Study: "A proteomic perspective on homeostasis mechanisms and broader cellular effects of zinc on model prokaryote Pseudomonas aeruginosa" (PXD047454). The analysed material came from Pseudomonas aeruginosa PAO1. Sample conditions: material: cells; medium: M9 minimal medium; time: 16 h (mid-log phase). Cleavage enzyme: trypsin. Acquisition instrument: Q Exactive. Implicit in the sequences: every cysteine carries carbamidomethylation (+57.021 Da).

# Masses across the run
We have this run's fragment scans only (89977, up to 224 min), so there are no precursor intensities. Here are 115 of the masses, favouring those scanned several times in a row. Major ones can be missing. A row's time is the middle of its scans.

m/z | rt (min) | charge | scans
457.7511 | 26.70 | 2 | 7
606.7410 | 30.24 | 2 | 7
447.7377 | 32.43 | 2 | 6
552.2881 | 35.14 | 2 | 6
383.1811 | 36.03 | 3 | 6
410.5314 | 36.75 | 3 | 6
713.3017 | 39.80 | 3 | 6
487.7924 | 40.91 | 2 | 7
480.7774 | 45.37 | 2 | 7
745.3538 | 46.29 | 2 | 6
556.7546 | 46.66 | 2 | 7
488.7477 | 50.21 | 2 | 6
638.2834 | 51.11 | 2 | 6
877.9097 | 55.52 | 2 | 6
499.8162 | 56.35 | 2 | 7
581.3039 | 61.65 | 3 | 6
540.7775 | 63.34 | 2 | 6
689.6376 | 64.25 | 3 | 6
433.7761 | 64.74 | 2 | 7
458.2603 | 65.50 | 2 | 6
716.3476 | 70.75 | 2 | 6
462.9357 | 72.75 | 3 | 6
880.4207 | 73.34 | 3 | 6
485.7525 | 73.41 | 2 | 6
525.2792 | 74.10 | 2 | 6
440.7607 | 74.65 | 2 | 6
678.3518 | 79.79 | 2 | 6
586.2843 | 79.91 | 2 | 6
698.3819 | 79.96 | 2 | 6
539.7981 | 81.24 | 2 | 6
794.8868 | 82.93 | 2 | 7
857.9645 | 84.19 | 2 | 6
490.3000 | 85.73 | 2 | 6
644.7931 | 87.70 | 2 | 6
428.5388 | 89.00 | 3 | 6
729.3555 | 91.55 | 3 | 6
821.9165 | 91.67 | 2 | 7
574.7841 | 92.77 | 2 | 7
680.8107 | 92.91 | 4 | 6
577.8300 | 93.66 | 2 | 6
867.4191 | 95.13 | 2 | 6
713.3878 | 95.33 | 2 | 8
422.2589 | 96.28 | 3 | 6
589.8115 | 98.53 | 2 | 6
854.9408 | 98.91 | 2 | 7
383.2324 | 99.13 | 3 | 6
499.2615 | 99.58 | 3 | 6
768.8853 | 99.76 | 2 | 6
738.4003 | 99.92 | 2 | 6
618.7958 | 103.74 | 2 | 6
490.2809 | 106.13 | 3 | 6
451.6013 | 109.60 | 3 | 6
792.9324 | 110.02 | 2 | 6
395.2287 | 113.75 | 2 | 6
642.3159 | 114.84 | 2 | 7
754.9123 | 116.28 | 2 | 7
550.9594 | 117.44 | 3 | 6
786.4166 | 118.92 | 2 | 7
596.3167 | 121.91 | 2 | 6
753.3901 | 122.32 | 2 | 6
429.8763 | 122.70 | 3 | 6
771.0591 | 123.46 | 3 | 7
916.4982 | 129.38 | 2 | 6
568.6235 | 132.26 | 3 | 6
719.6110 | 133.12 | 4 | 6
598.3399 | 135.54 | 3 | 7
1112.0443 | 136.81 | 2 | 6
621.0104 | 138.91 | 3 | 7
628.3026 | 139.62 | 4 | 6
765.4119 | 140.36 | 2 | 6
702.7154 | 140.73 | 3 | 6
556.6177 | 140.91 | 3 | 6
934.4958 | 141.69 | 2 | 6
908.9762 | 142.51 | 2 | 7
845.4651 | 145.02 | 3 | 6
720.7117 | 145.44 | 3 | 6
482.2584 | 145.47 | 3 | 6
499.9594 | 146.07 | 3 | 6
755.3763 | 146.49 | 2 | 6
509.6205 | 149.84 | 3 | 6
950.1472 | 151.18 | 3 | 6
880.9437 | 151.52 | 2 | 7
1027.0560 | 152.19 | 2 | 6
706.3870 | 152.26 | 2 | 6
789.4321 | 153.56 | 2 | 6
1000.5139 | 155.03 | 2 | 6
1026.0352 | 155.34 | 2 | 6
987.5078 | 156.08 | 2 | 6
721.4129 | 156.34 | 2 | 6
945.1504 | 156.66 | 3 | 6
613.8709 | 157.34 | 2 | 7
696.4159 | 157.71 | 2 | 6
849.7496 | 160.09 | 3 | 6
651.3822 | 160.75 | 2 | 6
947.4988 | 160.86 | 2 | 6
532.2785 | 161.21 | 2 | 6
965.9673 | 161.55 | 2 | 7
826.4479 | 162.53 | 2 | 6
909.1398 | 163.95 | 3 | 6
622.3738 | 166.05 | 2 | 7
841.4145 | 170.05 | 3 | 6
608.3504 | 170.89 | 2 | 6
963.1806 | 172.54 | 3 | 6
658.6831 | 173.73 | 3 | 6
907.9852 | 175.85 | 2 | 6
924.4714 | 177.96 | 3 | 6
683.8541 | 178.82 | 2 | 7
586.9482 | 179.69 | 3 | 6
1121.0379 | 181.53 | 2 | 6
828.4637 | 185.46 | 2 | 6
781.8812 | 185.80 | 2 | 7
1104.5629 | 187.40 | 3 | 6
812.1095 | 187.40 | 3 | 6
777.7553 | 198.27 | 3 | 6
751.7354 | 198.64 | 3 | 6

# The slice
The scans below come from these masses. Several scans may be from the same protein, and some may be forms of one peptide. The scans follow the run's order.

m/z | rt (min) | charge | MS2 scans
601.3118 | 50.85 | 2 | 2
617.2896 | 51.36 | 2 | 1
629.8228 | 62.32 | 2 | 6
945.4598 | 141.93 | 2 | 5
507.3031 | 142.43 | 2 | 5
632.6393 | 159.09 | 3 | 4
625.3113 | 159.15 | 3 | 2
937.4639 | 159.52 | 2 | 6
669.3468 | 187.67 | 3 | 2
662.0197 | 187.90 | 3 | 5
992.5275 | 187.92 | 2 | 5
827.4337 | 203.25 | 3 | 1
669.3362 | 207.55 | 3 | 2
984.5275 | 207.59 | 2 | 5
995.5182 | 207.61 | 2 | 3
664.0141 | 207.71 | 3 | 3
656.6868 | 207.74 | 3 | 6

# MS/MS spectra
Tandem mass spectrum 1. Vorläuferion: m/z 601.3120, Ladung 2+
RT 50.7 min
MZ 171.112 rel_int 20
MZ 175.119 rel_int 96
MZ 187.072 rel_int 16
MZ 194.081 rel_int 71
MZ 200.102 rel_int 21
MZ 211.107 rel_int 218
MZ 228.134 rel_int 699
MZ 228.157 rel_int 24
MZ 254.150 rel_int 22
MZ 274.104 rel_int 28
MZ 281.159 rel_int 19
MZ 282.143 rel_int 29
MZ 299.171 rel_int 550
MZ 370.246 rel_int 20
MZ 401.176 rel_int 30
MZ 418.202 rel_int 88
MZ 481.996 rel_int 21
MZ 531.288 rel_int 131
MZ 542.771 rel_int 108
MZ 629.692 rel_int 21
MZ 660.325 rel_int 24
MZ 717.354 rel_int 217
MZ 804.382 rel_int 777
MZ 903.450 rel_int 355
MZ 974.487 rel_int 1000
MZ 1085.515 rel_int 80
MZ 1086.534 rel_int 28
Suggested sequence: VQAVSGEIGGER (prob. 0.99)
Fragment annotation: 171.112 = internal AV, 175.119 = y1, 187.072 = internal GE, 200.102 = internal QA, 211.107 = b2-NH3, 228.134 = b2, 274.104 = internal SGE, 281.159 = b3-H2O, 282.143 = b3-NH3, 299.171 = b3, 401.176 = y4-NH3, 418.202 = y4, 531.288 = y5, 542.771 = y11-H2O++, 660.325 = y6, 717.354 = y7, 804.382 = y8, 903.450 = y9, 974.487 = y10, 1085.515 = y11-NH3

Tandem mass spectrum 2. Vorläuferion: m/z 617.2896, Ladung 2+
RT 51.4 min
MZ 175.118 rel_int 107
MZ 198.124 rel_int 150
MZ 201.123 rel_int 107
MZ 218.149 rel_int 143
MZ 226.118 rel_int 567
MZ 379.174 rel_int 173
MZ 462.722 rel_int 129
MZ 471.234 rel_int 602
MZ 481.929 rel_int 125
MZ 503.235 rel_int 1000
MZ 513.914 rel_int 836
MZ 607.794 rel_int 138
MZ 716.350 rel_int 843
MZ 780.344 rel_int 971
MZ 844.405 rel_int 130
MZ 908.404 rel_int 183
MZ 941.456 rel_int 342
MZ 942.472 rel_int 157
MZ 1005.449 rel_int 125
Suggested sequence: IDPQGACIGM(+15.99)R (prob. 0.99)
Fragment annotation: 175.118 = y1, 201.123 = a2, 379.174 = y3, 471.234 = y9-CH4SO++, 503.235 = y9++, 716.350 = y7-CH4SO, 780.344 = y7, 844.405 = y8-CH4SO, 908.404 = y8, 941.456 = y9-CH4SO, 1005.449 = y9

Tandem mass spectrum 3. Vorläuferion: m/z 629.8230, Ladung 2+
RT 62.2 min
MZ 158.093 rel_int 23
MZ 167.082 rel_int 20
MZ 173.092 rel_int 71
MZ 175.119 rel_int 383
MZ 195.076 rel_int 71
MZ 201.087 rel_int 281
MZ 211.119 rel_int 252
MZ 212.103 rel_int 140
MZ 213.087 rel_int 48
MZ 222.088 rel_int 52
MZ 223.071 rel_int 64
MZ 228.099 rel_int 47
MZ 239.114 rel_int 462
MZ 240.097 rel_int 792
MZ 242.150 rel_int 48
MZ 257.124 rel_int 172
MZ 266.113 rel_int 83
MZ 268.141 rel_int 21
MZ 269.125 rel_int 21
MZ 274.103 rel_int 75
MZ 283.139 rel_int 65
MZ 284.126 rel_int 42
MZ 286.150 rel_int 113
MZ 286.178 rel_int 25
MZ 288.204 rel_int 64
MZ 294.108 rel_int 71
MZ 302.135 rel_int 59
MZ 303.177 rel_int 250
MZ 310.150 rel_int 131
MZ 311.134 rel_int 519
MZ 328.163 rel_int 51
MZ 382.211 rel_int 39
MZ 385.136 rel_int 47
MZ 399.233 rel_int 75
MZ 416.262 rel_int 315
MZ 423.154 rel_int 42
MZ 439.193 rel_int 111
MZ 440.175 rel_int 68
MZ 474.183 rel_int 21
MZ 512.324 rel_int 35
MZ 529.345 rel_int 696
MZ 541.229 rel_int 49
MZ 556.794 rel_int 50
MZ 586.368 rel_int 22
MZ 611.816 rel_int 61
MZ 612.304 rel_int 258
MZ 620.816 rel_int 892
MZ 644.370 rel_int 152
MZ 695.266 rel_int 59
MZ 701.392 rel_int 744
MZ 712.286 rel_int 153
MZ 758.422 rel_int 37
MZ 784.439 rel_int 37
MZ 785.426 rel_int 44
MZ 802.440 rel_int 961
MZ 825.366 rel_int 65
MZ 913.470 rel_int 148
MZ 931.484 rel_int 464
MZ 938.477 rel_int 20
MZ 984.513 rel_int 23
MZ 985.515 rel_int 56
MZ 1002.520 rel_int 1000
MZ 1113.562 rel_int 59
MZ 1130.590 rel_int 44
Suggested sequence: QQAETGDILQR (prob. 0.99)
Fragment annotation: 158.093 = y1-NH3, 173.092 = internal AE-CO, 175.119 = y1, 201.087 = internal AE, 239.114 = b2-H2O, 240.097 = b2-NH3, 242.150 = internal LQ, 257.124 = b2, 274.103 = internal TGD, 284.126 = internal AET-H2O, 286.150 = y2-NH3, 302.135 = internal AET, 303.177 = y2, 310.150 = b3-H2O, 311.134 = b3-NH3, 328.163 = b3, 399.233 = y3-NH3, 416.262 = y3, 439.193 = b4-H2O, 440.175 = b4-NH3, 529.345 = y4, 541.229 = b5-NH3, 620.816 = precursor-H2O++, 644.370 = y5, 701.392 = y6, 712.286 = b7-H2O, 802.440 = y7, 825.366 = b8-H2O, 913.470 = y8-H2O, 931.484 = y8, 984.513 = y9-H2O, 1002.520 = y9, 1113.562 = y10-NH3

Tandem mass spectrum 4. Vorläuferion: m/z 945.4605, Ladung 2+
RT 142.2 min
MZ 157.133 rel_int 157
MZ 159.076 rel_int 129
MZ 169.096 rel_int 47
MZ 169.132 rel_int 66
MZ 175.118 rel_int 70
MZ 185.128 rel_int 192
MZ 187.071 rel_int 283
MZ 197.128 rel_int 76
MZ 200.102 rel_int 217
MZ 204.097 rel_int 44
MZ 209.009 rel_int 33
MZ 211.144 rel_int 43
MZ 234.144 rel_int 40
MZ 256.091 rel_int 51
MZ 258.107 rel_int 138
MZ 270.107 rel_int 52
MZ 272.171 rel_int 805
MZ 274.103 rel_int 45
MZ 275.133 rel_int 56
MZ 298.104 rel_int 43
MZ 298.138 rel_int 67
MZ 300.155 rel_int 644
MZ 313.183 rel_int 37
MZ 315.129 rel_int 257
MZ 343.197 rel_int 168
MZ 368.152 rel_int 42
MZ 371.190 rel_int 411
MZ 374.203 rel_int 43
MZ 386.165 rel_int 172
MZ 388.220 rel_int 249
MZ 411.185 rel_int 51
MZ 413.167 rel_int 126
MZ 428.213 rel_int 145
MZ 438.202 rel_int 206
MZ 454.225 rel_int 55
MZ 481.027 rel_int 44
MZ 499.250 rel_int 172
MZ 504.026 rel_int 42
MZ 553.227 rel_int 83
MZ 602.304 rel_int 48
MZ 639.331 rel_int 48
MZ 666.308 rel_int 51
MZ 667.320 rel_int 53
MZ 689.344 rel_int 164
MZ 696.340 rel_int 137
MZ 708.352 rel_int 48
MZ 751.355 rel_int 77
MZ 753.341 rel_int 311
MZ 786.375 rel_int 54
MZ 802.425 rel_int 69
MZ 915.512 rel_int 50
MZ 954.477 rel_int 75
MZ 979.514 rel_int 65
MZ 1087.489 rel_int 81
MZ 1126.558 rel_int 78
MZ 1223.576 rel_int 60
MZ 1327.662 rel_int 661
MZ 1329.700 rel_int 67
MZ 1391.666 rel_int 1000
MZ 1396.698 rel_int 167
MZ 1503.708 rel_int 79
Suggested sequence: LADAQPAEDLLSLDGM(+15.99)SK (prob. 0.99)
Fragment annotation: 157.133 = a2, 185.128 = b2, 234.144 = y2, 258.107 = internal ADA, 298.138 = internal PAE, 300.155 = b3, 315.129 = internal DAQ, 343.197 = a4, 371.190 = b4, 374.203 = y4-CH4SO, 386.165 = internal ADAQ, 413.167 = internal PAED, 438.202 = y4, 499.250 = b5, 553.227 = y5, 639.331 = internal PAEDLL, 666.308 = y6, 689.344 = y7-CH4SO, 696.340 = y13++, 751.355 = y14-H2O++, 753.341 = y7, 802.425 = y8-CH4SO, 915.512 = y9-CH4SO, 979.514 = y9, 1223.576 = y11, 1327.662 = y13-CH4SO, 1391.666 = y13

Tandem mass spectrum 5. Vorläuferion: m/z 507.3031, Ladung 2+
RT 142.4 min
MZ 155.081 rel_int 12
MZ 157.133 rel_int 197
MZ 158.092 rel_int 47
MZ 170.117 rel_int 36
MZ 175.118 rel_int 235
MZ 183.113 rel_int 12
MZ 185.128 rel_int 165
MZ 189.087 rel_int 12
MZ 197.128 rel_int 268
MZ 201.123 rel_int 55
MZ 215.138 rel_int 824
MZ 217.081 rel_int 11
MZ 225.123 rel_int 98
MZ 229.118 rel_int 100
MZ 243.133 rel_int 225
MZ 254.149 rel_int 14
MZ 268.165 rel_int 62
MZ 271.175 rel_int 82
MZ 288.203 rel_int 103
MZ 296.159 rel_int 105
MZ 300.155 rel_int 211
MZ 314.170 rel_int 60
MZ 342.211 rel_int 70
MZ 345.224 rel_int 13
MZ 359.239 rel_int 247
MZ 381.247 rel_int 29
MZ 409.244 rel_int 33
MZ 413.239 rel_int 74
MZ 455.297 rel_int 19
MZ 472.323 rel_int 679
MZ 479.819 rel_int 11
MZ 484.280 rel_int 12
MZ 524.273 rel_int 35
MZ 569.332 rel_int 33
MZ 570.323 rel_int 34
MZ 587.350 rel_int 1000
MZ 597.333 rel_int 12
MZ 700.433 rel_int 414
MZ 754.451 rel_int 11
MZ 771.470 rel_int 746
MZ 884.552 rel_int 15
Suggested sequence: ELALDLALR (prob. 0.99)
Fragment annotation: 157.133 = internal LA-CO, 158.092 = y1-NH3, 175.118 = y1, 185.128 = internal LA, 201.123 = internal LD-CO, 215.138 = a2, 225.123 = b2-H2O, 229.118 = internal LD, 243.133 = b2, 271.175 = y2-NH3, 288.203 = y2, 296.159 = b3-H2O, 300.155 = internal ALD, 314.170 = b3, 342.211 = y3-NH3, 359.239 = y3, 409.244 = b4-H2O, 413.239 = internal LALD, 455.297 = y4-NH3, 472.323 = y4, 524.273 = b5-H2O, 570.323 = y5-NH3, 587.350 = y5, 700.433 = y6, 754.451 = y7-NH3, 771.470 = y7, 884.552 = y8

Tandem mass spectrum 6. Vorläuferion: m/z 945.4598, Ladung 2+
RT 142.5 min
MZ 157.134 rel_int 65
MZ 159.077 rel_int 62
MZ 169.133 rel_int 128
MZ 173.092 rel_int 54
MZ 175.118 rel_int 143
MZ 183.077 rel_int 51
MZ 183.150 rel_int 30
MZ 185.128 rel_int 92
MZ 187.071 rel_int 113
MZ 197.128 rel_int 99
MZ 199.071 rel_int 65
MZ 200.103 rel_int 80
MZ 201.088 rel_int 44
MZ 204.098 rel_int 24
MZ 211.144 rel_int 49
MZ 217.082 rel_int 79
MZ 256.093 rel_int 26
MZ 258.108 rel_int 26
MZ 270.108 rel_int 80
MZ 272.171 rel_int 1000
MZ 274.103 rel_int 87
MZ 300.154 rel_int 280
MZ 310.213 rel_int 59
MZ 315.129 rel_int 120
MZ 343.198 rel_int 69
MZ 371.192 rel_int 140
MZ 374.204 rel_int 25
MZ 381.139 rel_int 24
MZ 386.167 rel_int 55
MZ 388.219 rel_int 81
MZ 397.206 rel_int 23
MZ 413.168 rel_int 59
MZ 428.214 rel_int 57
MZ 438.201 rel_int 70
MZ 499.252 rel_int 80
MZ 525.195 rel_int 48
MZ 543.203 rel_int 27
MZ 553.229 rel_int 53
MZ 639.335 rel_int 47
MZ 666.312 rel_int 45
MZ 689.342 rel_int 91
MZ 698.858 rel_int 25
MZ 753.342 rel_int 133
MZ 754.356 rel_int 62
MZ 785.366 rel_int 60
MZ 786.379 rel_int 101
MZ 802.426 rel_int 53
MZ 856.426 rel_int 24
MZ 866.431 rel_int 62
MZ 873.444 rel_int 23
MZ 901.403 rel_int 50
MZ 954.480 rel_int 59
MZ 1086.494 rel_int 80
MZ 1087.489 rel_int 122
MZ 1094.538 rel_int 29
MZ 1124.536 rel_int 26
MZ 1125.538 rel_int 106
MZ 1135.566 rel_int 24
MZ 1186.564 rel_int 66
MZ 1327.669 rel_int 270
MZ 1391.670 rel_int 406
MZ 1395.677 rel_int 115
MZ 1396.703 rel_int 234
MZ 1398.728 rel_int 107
The same precursor as scan 4 and at about the same time. The peaks in common include that scan's b3, b4, b5, y4, y5, y6, y7 and y13.
Suggested sequence: LADAQPAEDLLSLDGM(+15.99)SK (prob. 0.99)
Fragment annotation: 157.134 = a2, 185.128 = b2, 258.108 = internal ADA, 300.154 = b3, 315.129 = internal DAQ, 343.198 = a4, 371.192 = b4, 374.204 = y4-CH4SO, 386.167 = internal ADAQ, 413.168 = internal PAED, 438.201 = y4, 499.252 = b5, 553.229 = y5, 639.335 = internal PAEDLL, 666.312 = y6, 689.342 = y7-CH4SO, 753.342 = y7, 802.426 = y8-CH4SO, 866.431 = y8, 1094.538 = y10, 1327.669 = y13-CH4SO, 1391.670 = y13

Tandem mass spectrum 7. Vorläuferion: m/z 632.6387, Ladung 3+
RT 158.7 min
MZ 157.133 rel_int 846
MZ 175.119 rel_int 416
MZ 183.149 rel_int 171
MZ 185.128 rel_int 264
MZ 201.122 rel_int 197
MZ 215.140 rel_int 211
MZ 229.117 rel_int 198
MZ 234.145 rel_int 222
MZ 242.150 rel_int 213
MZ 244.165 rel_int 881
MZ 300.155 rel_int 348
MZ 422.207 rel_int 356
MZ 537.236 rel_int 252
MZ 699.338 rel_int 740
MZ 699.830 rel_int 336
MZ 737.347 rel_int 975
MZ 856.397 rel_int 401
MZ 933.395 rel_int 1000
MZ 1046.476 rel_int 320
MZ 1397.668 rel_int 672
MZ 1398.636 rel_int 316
Relative to scan 4, the neutral mass is about 5.99 Da heavier. Shared peaks include scan 4's b2, b3 and y2. Moved by the same mass, divided by the ion's charge: scan 4's y13 to 1397.668, y13++ to 699.338.
Suggested sequence: LADAQPAEDLLSLDGMSK and a sodium ion in place of a proton (+21.982 Da), position not fixed by the fragments (prob. 0.90)
Fragment annotation: 157.133 = a2, 185.128 = b2, 201.122 = internal LS, 229.117 = internal DL, 234.145 = y2, 300.155 = b3, 422.207 = y4, 537.236 = y5, 699.338 = y13++, 737.347 = y7, 856.397 = y16++, 933.395 = b9, 1046.476 = b10, 1397.668 = y13

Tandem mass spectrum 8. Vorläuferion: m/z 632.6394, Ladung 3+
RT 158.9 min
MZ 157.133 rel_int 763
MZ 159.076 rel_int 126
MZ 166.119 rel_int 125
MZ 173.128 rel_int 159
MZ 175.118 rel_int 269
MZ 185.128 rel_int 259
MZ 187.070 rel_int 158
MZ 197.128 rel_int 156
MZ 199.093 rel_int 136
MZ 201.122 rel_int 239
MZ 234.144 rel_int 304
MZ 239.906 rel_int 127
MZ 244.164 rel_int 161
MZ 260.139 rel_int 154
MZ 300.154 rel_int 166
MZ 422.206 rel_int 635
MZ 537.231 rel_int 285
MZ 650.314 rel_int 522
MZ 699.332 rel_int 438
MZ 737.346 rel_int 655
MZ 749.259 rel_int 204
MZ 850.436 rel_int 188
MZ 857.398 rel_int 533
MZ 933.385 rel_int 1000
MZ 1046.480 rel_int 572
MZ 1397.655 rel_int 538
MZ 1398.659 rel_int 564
The same precursor as scan 7 and at about the same time. Shared peaks include scan 7's b9, b10, y2, y4, y5, y7, y13 and y13++.
Suggested sequence: LADAQPAEDLLSLDGMSK plus a sodium ion in place of a proton (+21.982 Da), site not determined (prob. 0.90)
Fragment annotation: 157.133 = a2, 159.076 = internal AD-CO, 173.128 = internal LS-CO, 185.128 = b2, 187.070 = internal AD, 201.122 = internal LS, 234.144 = y2, 300.154 = b3, 422.206 = y4, 537.231 = y5, 650.314 = y6, 699.332 = y13++, 737.346 = y7, 850.436 = y8, 933.385 = b9, 1046.480 = b10, 1397.655 = y13, 1398.659 = y13 isotope

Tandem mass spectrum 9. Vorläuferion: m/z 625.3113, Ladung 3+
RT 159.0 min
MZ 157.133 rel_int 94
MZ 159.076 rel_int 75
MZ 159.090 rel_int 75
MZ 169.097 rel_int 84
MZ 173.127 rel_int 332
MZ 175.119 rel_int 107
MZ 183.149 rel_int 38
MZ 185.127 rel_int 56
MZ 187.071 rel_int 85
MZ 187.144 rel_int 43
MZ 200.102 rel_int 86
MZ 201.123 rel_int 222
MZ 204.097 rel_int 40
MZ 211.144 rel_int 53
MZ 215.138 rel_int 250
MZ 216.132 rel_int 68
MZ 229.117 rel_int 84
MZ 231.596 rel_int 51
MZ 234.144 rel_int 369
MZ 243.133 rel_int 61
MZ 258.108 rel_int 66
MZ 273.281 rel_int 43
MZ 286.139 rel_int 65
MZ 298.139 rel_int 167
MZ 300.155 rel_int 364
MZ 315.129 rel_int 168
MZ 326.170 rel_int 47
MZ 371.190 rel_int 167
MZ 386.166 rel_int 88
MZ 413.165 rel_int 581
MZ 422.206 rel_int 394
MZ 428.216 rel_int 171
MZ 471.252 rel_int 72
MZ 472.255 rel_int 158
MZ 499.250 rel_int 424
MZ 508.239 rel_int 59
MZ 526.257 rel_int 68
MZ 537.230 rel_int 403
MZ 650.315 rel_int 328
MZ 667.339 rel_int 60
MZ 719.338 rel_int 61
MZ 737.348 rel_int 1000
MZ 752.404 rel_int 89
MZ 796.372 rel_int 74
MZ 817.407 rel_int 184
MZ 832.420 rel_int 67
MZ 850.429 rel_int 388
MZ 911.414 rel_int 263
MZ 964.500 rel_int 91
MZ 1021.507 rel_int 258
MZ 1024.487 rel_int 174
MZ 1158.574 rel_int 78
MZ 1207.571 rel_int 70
Compared with scan 6, the neutral mass is about 15.99 Da lighter. Shared peaks include scan 6's b2, b3, b4 and b5. Shifted by that mass: that scan's y4 to 422.206, y5 to 537.230, y6 to 650.315, y7 to 737.348, y8 to 850.429.
Suggested sequence: LADAQPAEDLLSLDGMSK (prob. 0.99)
Fragment annotation: 157.133 = a2, 159.076 = internal AD-CO, 169.097 = internal PA, 173.127 = internal LS-CO, 185.127 = b2, 187.071 = internal AD, 200.102 = internal AQ, 201.123 = internal LS, 216.132 = y2-H2O, 229.117 = internal DL, 234.144 = y2, 258.108 = internal ADA, 286.139 = internal LDG, 298.139 = internal PAE, 300.155 = b3, 315.129 = internal DAQ, 371.190 = b4, 386.166 = internal ADAQ, 413.165 = internal PAED, 422.206 = y4, 471.252 = a5, 499.250 = b5, 537.230 = y5, 650.315 = y6, 667.339 = b7, 719.338 = y7-H2O, 737.348 = y7, 796.372 = b8, 832.420 = y8-H2O, 850.429 = y8, 911.414 = b9, 1024.487 = b10, 1207.571 = y11

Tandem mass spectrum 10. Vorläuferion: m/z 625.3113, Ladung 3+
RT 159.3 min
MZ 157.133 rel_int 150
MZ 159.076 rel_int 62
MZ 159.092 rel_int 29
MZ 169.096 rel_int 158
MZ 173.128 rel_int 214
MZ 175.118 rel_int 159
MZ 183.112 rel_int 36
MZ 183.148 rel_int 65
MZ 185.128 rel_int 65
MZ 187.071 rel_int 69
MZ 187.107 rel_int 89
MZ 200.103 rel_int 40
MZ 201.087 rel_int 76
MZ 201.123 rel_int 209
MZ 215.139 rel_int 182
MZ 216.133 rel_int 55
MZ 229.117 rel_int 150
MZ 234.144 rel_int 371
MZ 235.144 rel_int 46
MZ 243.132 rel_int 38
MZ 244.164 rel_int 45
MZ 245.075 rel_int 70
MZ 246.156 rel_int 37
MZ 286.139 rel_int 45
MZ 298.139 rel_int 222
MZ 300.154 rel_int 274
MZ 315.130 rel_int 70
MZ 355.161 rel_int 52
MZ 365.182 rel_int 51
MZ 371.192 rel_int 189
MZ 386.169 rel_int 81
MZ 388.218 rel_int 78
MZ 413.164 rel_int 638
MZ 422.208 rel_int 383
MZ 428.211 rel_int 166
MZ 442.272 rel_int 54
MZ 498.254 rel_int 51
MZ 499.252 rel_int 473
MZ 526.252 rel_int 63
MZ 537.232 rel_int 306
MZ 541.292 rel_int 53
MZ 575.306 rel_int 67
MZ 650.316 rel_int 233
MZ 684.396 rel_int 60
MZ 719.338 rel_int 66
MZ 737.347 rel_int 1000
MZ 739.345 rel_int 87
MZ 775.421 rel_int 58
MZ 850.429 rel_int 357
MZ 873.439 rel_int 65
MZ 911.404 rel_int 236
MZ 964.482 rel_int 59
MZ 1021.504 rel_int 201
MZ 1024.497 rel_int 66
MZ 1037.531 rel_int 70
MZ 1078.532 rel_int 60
The same precursor as scan 9 and at about the same time. Shared peaks include scan 9's b9, b10, y2, y4, y5, y6, y7 and y8.
Suggested sequence: LADAQPAEDLLSLDGMSK (prob. 0.99)
Fragment annotation: 157.133 = a2, 159.076 = internal AD-CO, 169.096 = internal PA, 173.128 = internal LS-CO, 183.112 = internal LS-H2O, 185.128 = b2, 187.071 = internal AD, 200.103 = internal AQ, 201.087 = internal AE, 201.123 = internal LS, 216.133 = y2-H2O, 229.117 = internal DL, 234.144 = y2, 245.075 = internal ED, 286.139 = internal LDG, 298.139 = internal PAE, 300.154 = b3, 315.130 = internal DAQ, 365.182 = y3, 371.192 = b4, 386.169 = internal ADAQ, 413.164 = internal PAED, 422.208 = y4, 499.252 = b5, 526.252 = internal PAEDL, 537.232 = y5, 650.316 = y6, 719.338 = y7-H2O, 737.347 = y7, 850.429 = y8, 911.404 = b9, 1024.497 = b10, 1078.532 = y10

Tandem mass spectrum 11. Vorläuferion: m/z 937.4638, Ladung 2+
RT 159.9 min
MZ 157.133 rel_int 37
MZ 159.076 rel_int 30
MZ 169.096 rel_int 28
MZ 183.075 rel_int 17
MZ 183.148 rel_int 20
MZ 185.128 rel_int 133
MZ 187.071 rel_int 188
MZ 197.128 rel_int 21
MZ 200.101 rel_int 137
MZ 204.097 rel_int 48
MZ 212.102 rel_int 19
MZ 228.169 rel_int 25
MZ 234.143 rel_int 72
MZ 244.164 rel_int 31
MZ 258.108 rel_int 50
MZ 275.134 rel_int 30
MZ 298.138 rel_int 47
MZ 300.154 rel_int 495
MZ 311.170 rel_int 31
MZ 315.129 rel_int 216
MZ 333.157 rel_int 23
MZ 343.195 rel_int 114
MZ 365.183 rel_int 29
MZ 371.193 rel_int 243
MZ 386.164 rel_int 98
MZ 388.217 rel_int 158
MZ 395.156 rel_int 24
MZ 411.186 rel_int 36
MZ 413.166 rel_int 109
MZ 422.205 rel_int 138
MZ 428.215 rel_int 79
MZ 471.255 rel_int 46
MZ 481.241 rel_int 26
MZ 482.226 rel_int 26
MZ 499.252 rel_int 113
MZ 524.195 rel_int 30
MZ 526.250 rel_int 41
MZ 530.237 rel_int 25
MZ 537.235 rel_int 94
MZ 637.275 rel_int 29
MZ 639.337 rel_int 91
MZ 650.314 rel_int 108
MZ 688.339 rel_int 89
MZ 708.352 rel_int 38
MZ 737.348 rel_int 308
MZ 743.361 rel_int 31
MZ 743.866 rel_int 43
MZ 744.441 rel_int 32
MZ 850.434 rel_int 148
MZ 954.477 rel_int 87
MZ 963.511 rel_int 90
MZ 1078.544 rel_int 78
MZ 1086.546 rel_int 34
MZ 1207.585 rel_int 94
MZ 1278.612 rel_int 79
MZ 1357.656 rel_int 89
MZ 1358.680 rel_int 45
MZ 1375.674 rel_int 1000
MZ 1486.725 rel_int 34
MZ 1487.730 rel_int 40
The same neutral mass as scan 9, at another charge. Recurring here: that scan's b5, y2, y4, y5, y6, y7, y8 and y11.
Suggested sequence: LADAQPAEDLLSLDGMSK (prob. 0.99)
Fragment annotation: 157.133 = a2, 159.076 = internal AD-CO, 169.096 = internal PA, 185.128 = b2, 187.071 = internal AD, 200.101 = internal AQ, 234.143 = y2, 258.108 = internal ADA, 298.138 = internal PAE, 300.154 = b3, 315.129 = internal DAQ, 343.195 = a4, 365.183 = y3, 371.193 = b4, 386.164 = internal ADAQ, 413.166 = internal PAED, 422.205 = y4, 471.255 = a5, 481.241 = b5-H2O, 482.226 = b5-NH3, 499.252 = b5, 526.250 = internal PAEDL, 537.235 = y5, 650.314 = y6, 688.339 = y13++, 737.348 = y7, 743.361 = y14-H2O++, 743.866 = y14-NH3++, 850.434 = y8, 963.511 = y9, 1078.544 = y10, 1207.585 = y11, 1278.612 = y12, 1357.656 = y13-H2O, 1375.674 = y13, 1486.725 = y14-NH3, 1487.730 = y14-NH3 isotope

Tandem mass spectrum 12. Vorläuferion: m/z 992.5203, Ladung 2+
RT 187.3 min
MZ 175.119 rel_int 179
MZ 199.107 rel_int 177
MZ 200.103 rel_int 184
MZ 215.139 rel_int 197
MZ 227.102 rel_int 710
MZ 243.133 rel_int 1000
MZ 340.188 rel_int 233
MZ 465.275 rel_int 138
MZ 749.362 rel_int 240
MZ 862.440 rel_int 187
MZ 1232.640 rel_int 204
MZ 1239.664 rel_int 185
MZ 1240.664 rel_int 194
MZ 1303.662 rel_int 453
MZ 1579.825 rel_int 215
Suggested sequence: IEVPEIAEQLIDVM(+15.99)AAAR (prob. 0.90)
Fragment annotation: 175.119 = y1, 199.107 = internal PE-CO, 215.139 = a2, 227.102 = internal PE, 243.133 = b2, 340.188 = internal PEI, 749.362 = y7, 862.440 = y8, 1232.640 = y11, 1239.664 = y12-CH4SO, 1240.664 = y12-CH4SO isotope, 1303.662 = y12

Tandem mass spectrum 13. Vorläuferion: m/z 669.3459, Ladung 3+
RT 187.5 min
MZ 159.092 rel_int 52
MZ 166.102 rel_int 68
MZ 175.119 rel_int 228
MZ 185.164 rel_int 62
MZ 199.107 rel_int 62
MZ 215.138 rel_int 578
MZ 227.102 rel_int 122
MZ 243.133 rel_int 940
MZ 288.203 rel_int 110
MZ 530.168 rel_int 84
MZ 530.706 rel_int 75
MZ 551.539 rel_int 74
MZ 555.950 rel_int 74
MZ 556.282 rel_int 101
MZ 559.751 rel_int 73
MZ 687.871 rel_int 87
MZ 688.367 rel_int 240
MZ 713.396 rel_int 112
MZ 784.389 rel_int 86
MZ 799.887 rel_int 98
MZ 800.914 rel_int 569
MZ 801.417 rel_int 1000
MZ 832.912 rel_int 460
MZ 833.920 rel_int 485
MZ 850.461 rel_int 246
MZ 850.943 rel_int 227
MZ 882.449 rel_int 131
Suggested sequence: IEVPEIAEQLIDVM(+15.99)AAAR plus a sodium ion in place of a proton (+21.982 Da), site not determined (prob. 0.40)
Fragment annotation: 175.119 = y1, 215.138 = a2, 243.133 = b2, 784.389 = y14++, 800.914 = y15-CH4SO++, 801.417 = y15-CH4SO++ isotope, 832.912 = y15++, 882.449 = y16++

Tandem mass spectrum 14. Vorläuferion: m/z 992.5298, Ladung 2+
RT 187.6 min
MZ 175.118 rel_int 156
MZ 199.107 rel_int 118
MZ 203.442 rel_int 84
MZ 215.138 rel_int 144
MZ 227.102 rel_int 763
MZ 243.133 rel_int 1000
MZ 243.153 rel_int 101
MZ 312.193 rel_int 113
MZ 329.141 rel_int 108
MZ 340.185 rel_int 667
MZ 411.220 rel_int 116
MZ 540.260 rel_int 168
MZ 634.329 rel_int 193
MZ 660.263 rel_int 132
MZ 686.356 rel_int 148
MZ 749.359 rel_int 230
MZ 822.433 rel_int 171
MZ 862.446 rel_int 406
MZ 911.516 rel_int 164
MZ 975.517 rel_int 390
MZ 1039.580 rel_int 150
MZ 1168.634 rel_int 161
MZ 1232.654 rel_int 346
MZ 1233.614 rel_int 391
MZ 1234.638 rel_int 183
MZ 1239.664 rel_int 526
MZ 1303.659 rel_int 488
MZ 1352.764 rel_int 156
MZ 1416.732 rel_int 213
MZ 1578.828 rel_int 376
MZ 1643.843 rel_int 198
Same precursor as scan 12 and at about the same time. Shared peaks include that scan's b2, y1, y7, y8 and y12.
Suggested sequence: IEVPEIAEQLIDVM(+15.99)AAAR (prob. 0.90)
Fragment annotation: 175.118 = y1, 199.107 = internal PE-CO, 215.138 = a2, 227.102 = internal PE, 243.133 = b2, 329.141 = internal AEQ, 340.185 = internal PEI, 411.220 = internal PEIA, 540.260 = internal PEIAE, 634.329 = y6, 749.359 = y7, 862.446 = y8, 975.517 = y9, 1039.580 = y10-CH4SO, 1239.664 = y12-CH4SO, 1303.659 = y12, 1416.732 = y13, 1578.828 = b14-H2O

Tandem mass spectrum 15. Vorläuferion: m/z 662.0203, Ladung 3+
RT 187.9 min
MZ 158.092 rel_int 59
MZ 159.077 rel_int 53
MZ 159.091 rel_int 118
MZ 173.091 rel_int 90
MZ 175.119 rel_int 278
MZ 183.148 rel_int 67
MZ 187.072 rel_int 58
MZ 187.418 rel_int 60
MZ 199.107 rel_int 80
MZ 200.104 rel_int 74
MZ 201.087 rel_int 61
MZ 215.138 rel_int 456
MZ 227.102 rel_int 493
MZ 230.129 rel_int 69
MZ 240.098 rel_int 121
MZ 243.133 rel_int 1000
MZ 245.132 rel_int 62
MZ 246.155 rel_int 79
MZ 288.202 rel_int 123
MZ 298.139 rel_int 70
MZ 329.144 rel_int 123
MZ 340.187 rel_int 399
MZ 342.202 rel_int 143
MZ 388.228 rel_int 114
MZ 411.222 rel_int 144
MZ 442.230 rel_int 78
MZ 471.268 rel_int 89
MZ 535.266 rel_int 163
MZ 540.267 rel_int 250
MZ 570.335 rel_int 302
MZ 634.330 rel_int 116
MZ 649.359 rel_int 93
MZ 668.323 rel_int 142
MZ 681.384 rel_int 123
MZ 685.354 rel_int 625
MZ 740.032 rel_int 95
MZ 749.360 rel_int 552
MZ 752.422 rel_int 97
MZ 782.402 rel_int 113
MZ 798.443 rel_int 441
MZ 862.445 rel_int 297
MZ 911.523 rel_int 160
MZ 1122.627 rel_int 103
Same neutral mass as scan 14, at another charge and at about the same time. Shared peaks include scan 14's b2, y1, y6, y7 and y8.
Suggested sequence: IEVPEIAEQLIDVM(+15.99)AAAR (prob. 0.99)
Fragment annotation: 158.092 = y1-NH3, 173.091 = internal AE-CO, 175.119 = y1, 199.107 = internal PE-CO, 201.087 = internal AE, 215.138 = a2, 227.102 = internal PE, 243.133 = b2, 246.155 = y2, 329.144 = internal AEQ, 340.187 = internal PEI, 342.202 = b3, 388.228 = y4, 411.222 = internal PEIA, 442.230 = internal IAEQ, 471.268 = y5-CH4SO, 535.266 = y5, 540.267 = internal PEIAE, 570.335 = y6-CH4SO, 634.330 = y6, 668.323 = internal PEIAEQ, 681.384 = b6, 749.360 = y7, 752.422 = b7, 798.443 = y8-CH4SO, 862.445 = y8

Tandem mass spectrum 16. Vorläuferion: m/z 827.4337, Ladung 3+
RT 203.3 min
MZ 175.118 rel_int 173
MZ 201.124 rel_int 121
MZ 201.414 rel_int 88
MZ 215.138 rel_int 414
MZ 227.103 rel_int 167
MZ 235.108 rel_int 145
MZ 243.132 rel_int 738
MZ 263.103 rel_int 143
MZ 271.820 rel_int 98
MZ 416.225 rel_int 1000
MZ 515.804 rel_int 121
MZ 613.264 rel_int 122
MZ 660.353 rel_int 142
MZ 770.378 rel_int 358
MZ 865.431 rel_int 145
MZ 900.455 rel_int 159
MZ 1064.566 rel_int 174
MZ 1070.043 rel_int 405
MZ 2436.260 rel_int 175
Suggested sequence: IEVPEIAEQLIDVMAAARDPGSR (prob. 0.60)
Fragment annotation: 175.118 = y1, 215.138 = a2, 227.103 = internal PE, 243.132 = b2, 416.225 = y4, 900.455 = y9, 1070.043 = y20++

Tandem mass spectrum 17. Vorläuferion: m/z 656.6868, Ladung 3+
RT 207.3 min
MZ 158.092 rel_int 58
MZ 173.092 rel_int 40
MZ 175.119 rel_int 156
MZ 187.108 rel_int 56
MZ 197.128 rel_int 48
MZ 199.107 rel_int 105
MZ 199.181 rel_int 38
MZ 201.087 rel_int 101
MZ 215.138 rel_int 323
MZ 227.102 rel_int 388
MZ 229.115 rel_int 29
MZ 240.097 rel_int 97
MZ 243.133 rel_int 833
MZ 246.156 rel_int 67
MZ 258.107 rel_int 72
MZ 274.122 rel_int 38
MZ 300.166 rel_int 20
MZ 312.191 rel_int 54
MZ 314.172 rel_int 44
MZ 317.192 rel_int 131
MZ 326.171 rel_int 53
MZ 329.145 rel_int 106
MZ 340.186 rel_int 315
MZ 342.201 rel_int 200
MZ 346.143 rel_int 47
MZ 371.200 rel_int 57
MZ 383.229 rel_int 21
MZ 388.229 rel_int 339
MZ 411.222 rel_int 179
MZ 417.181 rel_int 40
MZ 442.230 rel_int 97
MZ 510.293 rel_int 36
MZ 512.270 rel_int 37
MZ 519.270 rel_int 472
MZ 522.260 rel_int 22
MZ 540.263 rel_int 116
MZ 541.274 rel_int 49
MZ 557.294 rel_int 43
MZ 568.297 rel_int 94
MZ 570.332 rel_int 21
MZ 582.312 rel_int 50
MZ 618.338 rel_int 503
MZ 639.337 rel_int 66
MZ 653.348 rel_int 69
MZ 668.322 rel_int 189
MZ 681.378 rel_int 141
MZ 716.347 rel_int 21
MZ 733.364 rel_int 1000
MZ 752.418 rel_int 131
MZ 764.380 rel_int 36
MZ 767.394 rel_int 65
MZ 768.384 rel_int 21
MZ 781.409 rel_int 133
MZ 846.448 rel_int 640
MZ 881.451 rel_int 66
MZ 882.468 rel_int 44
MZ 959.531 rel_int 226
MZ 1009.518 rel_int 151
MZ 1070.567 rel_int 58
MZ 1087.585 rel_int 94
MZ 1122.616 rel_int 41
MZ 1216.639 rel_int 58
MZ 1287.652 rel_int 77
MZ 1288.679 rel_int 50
Compared with scan 12, this peptide measures about 15.99 Da lighter. The peaks in common include that scan's b2 and y1. Shifted by that mass: scan 12's y7 to 733.364, y8 to 846.448, y11 to 1216.639.
Suggested sequence: IEVPEIAEQLIDVMAAAR (prob. 0.99)
Fragment annotation: 158.092 = y1-NH3, 173.092 = internal AE-CO, 175.119 = y1, 197.128 = internal VP, 199.107 = internal PE-CO, 201.087 = internal AE, 215.138 = a2, 227.102 = internal PE, 229.115 = internal EV, 240.097 = internal EQ-H2O, 243.133 = b2, 246.156 = y2, 258.107 = internal EQ, 274.122 = internal MAA, 300.166 = y3-NH3, 314.172 = internal EIA, 317.192 = y3, 326.171 = internal EVP, 329.145 = internal AEQ, 340.186 = internal PEI, 342.201 = b3, 346.143 = internal DVM, 371.200 = y4-NH3, 388.229 = y4, 411.222 = internal PEIA, 417.181 = internal DVMA, 442.230 = internal IAEQ, 519.270 = y5, 540.263 = internal PEIAE, 568.297 = b5, 618.338 = y6, 668.322 = internal PEIAEQ, 681.378 = b6, 733.364 = y7, 752.418 = b7, 846.448 = y8, 881.451 = b8, 959.531 = y9, 1009.518 = b9, 1070.567 = y10-NH3, 1087.585 = y10, 1216.639 = y11

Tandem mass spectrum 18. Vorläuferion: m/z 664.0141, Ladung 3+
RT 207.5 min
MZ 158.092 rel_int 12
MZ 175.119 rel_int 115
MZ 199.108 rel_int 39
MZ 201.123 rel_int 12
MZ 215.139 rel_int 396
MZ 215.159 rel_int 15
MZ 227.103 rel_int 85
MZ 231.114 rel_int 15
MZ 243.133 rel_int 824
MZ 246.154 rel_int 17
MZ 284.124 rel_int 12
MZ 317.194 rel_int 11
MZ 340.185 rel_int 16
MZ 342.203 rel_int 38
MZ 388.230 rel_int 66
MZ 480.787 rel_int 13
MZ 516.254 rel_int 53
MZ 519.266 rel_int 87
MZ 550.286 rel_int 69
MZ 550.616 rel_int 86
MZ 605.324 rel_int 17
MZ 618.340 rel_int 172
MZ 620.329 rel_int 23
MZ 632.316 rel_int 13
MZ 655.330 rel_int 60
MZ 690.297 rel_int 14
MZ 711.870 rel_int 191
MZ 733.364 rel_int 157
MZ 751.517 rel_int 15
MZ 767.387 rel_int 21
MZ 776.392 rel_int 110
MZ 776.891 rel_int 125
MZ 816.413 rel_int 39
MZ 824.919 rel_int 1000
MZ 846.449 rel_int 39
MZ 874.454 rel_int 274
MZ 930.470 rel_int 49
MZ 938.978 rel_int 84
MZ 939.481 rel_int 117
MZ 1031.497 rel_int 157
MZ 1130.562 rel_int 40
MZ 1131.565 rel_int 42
Against scan 17, the neutral mass is about 21.98 Da heavier. Recurring here: scan 17's y1, y2, y3, y4, y5, y6, y7 and y8. Shifted by that mass: scan 17's b9 to 1031.497.
Suggested sequence: IEVPEIAEQLIDVMAAAR and a sodium ion in place of a proton (+21.982 Da), position not fixed by the fragments (prob. 0.90)
Fragment annotation: 158.092 = y1-NH3, 175.119 = y1, 199.108 = internal PE-CO, 215.139 = a2, 227.103 = internal PE, 231.114 = internal VM, 243.133 = b2, 246.154 = y2, 317.194 = y3, 340.185 = internal PEI, 342.203 = b3, 388.230 = y4, 519.266 = y5, 550.286 = b5-H2O, 618.340 = y6, 655.330 = y12++, 711.870 = y13++, 733.364 = y7, 767.387 = y14-H2O++, 776.392 = y14++, 776.891 = y14++ isotope, 816.413 = y15-NH3++, 824.919 = y15++, 846.449 = y8, 874.454 = y16++, 938.978 = y17++, 939.481 = y17++ isotope, 1031.497 = b9

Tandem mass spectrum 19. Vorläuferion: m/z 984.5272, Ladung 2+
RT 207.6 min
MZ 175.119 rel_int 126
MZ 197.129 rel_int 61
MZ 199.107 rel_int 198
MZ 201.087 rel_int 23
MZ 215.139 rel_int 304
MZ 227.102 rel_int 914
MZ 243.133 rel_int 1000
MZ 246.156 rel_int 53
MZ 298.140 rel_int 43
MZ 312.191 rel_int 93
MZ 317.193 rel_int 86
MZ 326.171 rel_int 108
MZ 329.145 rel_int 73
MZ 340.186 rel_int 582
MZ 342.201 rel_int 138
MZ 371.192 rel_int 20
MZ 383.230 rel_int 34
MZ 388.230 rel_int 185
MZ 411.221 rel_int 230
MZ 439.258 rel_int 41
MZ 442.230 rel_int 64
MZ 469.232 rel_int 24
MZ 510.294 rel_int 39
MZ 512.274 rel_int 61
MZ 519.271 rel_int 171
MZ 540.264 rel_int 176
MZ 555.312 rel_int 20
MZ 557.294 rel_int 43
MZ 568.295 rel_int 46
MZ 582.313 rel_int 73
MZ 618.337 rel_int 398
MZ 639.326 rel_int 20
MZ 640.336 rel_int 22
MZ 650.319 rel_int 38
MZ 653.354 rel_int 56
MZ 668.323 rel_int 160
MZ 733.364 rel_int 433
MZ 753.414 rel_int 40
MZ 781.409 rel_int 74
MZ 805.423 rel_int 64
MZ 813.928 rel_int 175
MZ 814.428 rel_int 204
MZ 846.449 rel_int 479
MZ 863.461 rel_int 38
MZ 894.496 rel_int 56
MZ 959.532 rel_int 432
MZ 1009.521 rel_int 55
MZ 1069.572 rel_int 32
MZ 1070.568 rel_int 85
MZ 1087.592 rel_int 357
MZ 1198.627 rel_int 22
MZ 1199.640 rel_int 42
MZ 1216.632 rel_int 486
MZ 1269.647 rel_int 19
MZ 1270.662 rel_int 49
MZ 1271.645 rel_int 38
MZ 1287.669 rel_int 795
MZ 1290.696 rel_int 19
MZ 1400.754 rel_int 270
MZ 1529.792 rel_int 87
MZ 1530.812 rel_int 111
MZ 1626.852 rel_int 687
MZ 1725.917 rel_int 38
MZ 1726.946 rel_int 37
The same neutral mass as scan 17, at another charge and at about the same time. Shared peaks include scan 17's y4, y5, y6, y7, y8, y9, y10 and y11.
Suggested sequence: IEVPEIAEQLIDVMAAAR (prob. 0.99)
Fragment annotation: 175.119 = y1, 197.129 = internal VP, 199.107 = internal PE-CO, 201.087 = internal AE, 215.139 = a2, 227.102 = internal PE, 243.133 = b2, 246.156 = y2, 317.193 = y3, 326.171 = internal EVP, 329.145 = internal AEQ, 340.186 = internal PEI, 342.201 = b3, 371.192 = internal EQL, 388.230 = y4, 411.221 = internal PEIA, 439.258 = b4, 442.230 = internal IAEQ, 519.271 = y5, 540.264 = internal PEIAE, 568.295 = b5, 618.337 = y6, 668.323 = internal PEIAEQ, 733.364 = y7, 813.928 = y15++, 814.428 = y15++ isotope, 846.449 = y8, 863.461 = y16++, 959.532 = y9, 1009.521 = b9, 1069.572 = y10-H2O, 1070.568 = y10-NH3, 1087.592 = y10, 1198.627 = y11-H2O, 1216.632 = y11, 1287.669 = y12, 1400.754 = y13, 1529.792 = y14, 1626.852 = y15, 1725.917 = y16

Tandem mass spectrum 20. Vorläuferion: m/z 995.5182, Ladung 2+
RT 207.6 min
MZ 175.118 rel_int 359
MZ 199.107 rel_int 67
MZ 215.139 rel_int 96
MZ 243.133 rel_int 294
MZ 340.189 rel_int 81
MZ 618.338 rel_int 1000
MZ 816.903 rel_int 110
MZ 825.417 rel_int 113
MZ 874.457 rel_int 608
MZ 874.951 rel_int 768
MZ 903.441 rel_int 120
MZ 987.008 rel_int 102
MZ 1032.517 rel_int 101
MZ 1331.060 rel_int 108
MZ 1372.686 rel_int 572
Suggested sequence: IEVPEIAEQLIDVMAAAR with a sodium ion in place of a proton (+21.982 Da) (unlocalised) (prob. 0.40)
Fragment annotation: 175.118 = y1, 215.139 = a2, 243.133 = b2, 618.338 = y6, 874.457 = y16++, 874.951 = y16++ isotope, 903.441 = b8, 987.008 = precursor-NH3++, 1372.686 = b12

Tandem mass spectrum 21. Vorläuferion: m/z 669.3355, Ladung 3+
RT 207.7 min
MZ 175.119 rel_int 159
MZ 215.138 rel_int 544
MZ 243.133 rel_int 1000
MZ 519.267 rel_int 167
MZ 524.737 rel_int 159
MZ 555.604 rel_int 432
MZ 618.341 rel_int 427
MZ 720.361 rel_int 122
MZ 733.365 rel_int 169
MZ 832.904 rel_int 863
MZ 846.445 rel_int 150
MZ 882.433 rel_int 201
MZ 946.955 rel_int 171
Suggested sequence: IEVPEIAEQLIDVMAAAR plus a calcium ion in place of two protons (+37.947 Da), site not determined (prob. 0.40)
Fragment annotation: 175.119 = y1, 215.138 = a2, 243.133 = b2, 519.267 = y5, 555.604 = y15+++, 618.341 = y6, 733.365 = y7, 832.904 = y15++, 846.445 = y8, 882.433 = y16++, 946.955 = y17++

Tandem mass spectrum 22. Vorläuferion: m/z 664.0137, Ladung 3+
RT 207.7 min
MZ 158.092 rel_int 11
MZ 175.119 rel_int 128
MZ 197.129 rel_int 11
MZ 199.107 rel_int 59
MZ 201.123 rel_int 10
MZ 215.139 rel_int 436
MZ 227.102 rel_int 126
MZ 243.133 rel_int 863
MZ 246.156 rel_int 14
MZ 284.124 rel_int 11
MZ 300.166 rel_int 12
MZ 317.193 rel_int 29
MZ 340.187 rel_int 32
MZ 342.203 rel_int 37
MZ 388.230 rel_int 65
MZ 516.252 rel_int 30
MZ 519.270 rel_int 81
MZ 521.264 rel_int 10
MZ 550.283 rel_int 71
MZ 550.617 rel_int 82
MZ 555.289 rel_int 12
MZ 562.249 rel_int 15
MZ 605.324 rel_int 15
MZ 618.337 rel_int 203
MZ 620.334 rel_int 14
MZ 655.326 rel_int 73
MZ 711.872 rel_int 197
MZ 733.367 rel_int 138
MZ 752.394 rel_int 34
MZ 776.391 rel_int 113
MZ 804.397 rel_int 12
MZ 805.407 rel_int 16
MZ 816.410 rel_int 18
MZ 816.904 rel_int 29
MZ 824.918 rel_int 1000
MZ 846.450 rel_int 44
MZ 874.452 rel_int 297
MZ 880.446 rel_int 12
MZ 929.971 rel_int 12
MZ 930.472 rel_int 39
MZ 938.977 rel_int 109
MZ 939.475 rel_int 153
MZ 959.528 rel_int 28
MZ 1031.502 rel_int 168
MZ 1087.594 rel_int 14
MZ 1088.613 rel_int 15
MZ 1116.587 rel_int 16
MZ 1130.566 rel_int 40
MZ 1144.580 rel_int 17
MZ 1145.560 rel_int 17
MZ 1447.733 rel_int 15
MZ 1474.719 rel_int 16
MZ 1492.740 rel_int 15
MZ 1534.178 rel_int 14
Same precursor as scan 18 and at about the same time. The peaks in common include scan 18's y7, y8, y12++, y13++, y14++, y15++, y16++ and y17++.
Suggested sequence: IEVPEIAEQLIDVMAAAR + a sodium ion in place of a proton (+21.982 Da) (site open) (prob. 0.90)
Fragment annotation: 158.092 = y1-NH3, 175.119 = y1, 197.129 = internal VP, 199.107 = internal PE-CO, 215.139 = a2, 227.102 = internal PE, 243.133 = b2, 246.156 = y2, 300.166 = y3-NH3, 317.193 = y3, 340.187 = internal PEI, 342.203 = b3, 388.230 = y4, 519.270 = y5, 550.283 = b5-H2O, 562.249 = internal PEIAE(+21.98), 618.337 = y6, 655.326 = y12++, 711.872 = y13++, 733.367 = y7, 776.391 = y14++, 816.410 = y15-NH3++, 824.918 = y15++, 846.450 = y8, 874.452 = y16++, 929.971 = y17-H2O++, 930.472 = y17-NH3++, 938.977 = y17++, 939.475 = y17++ isotope, 959.528 = y9, 1031.502 = b9, 1087.594 = y10, 1116.587 = a10, 1144.580 = b10

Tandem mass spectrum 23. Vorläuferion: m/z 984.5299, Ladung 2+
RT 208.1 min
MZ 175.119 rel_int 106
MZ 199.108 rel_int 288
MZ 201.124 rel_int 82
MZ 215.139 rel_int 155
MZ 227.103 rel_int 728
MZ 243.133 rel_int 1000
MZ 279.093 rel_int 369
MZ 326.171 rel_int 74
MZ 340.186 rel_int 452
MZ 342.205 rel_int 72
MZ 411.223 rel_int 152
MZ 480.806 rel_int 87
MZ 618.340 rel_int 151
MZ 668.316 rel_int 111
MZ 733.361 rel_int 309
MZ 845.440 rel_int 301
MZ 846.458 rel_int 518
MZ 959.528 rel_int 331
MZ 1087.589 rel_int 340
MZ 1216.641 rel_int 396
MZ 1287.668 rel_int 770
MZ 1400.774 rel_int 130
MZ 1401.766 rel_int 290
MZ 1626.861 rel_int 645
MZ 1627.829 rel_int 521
Same precursor as scan 19. Shared peaks include scan 19's y7, y8, y9, y10, y11, y12, y13 and y15.
Suggested sequence: IEVPEIAEQLIDVMAAAR (prob. 0.99)
Fragment annotation: 175.119 = y1, 199.108 = internal PE-CO, 215.139 = a2, 227.103 = internal PE, 243.133 = b2, 326.171 = internal EVP, 340.186 = internal PEI, 342.205 = b3, 411.223 = internal PEIA, 618.340 = y6, 733.361 = y7, 846.458 = y8, 959.528 = y9, 1087.589 = y10, 1216.641 = y11, 1287.668 = y12, 1400.774 = y13, 1626.861 = y15

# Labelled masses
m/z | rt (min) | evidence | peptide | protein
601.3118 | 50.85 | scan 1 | VQAVSGEIGGER | nusA
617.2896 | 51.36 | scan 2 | IDPQGACIGM(+15.99)R | nusA
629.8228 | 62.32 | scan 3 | QQAETGDILQR | nusA
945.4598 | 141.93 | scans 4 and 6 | LADAQPAEDLLSLDGM(+15.99)SK | nusA
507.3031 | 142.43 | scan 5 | ELALDLALR | nusA
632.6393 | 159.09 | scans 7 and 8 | LADAQPAEDLLSLDGMSK plus a sodium ion in place of a proton (+21.982 Da), site not determined | nusA
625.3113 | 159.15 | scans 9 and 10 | LADAQPAEDLLSLDGMSK | nusA
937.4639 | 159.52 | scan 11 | LADAQPAEDLLSLDGMSK | nusA
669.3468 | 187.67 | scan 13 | IEVPEIAEQLIDVM(+15.99)AAAR with a sodium ion in place of a proton (+21.982 Da); the site is not settled (only a guess) | nusA, if the peptide is right
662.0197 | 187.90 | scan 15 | IEVPEIAEQLIDVM(+15.99)AAAR | nusA
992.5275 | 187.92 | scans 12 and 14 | IEVPEIAEQLIDVM(+15.99)AAAR | nusA
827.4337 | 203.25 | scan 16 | IEVPEIAEQLIDVMAAARDPGSR (uncertain) | nusA, if the peptide is right
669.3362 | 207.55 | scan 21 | IEVPEIAEQLIDVMAAAR with a calcium ion in place of two protons (+37.947 Da) (unlocalised) (only a guess) | nusA, if the peptide is right
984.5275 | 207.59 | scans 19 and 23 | IEVPEIAEQLIDVMAAAR | nusA
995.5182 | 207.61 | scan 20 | IEVPEIAEQLIDVMAAAR plus a sodium ion in place of a proton (+21.982 Da), site not determined (only a guess) | nusA, if the peptide is right
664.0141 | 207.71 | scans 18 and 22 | IEVPEIAEQLIDVMAAAR and a sodium ion in place of a proton (+21.982 Da), position not fixed by the fragments | nusA
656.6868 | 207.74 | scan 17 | IEVPEIAEQLIDVMAAAR | nusA

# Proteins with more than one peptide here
- Scans 1, 2, 3, 4, 5, 6, 7, 8, 9, 10, 11, 12, 14, 15, 17, 18, 19, 22 and 23: 6 peptides of Transcription termination/antitermination protein NusA (nusA, Q9HV54). These scans cover residues 213-230, 247-257, 261-272, 350-360 and 427-453 of its 493 residues. Scans 13, 16, 20 and 21 may belong here too.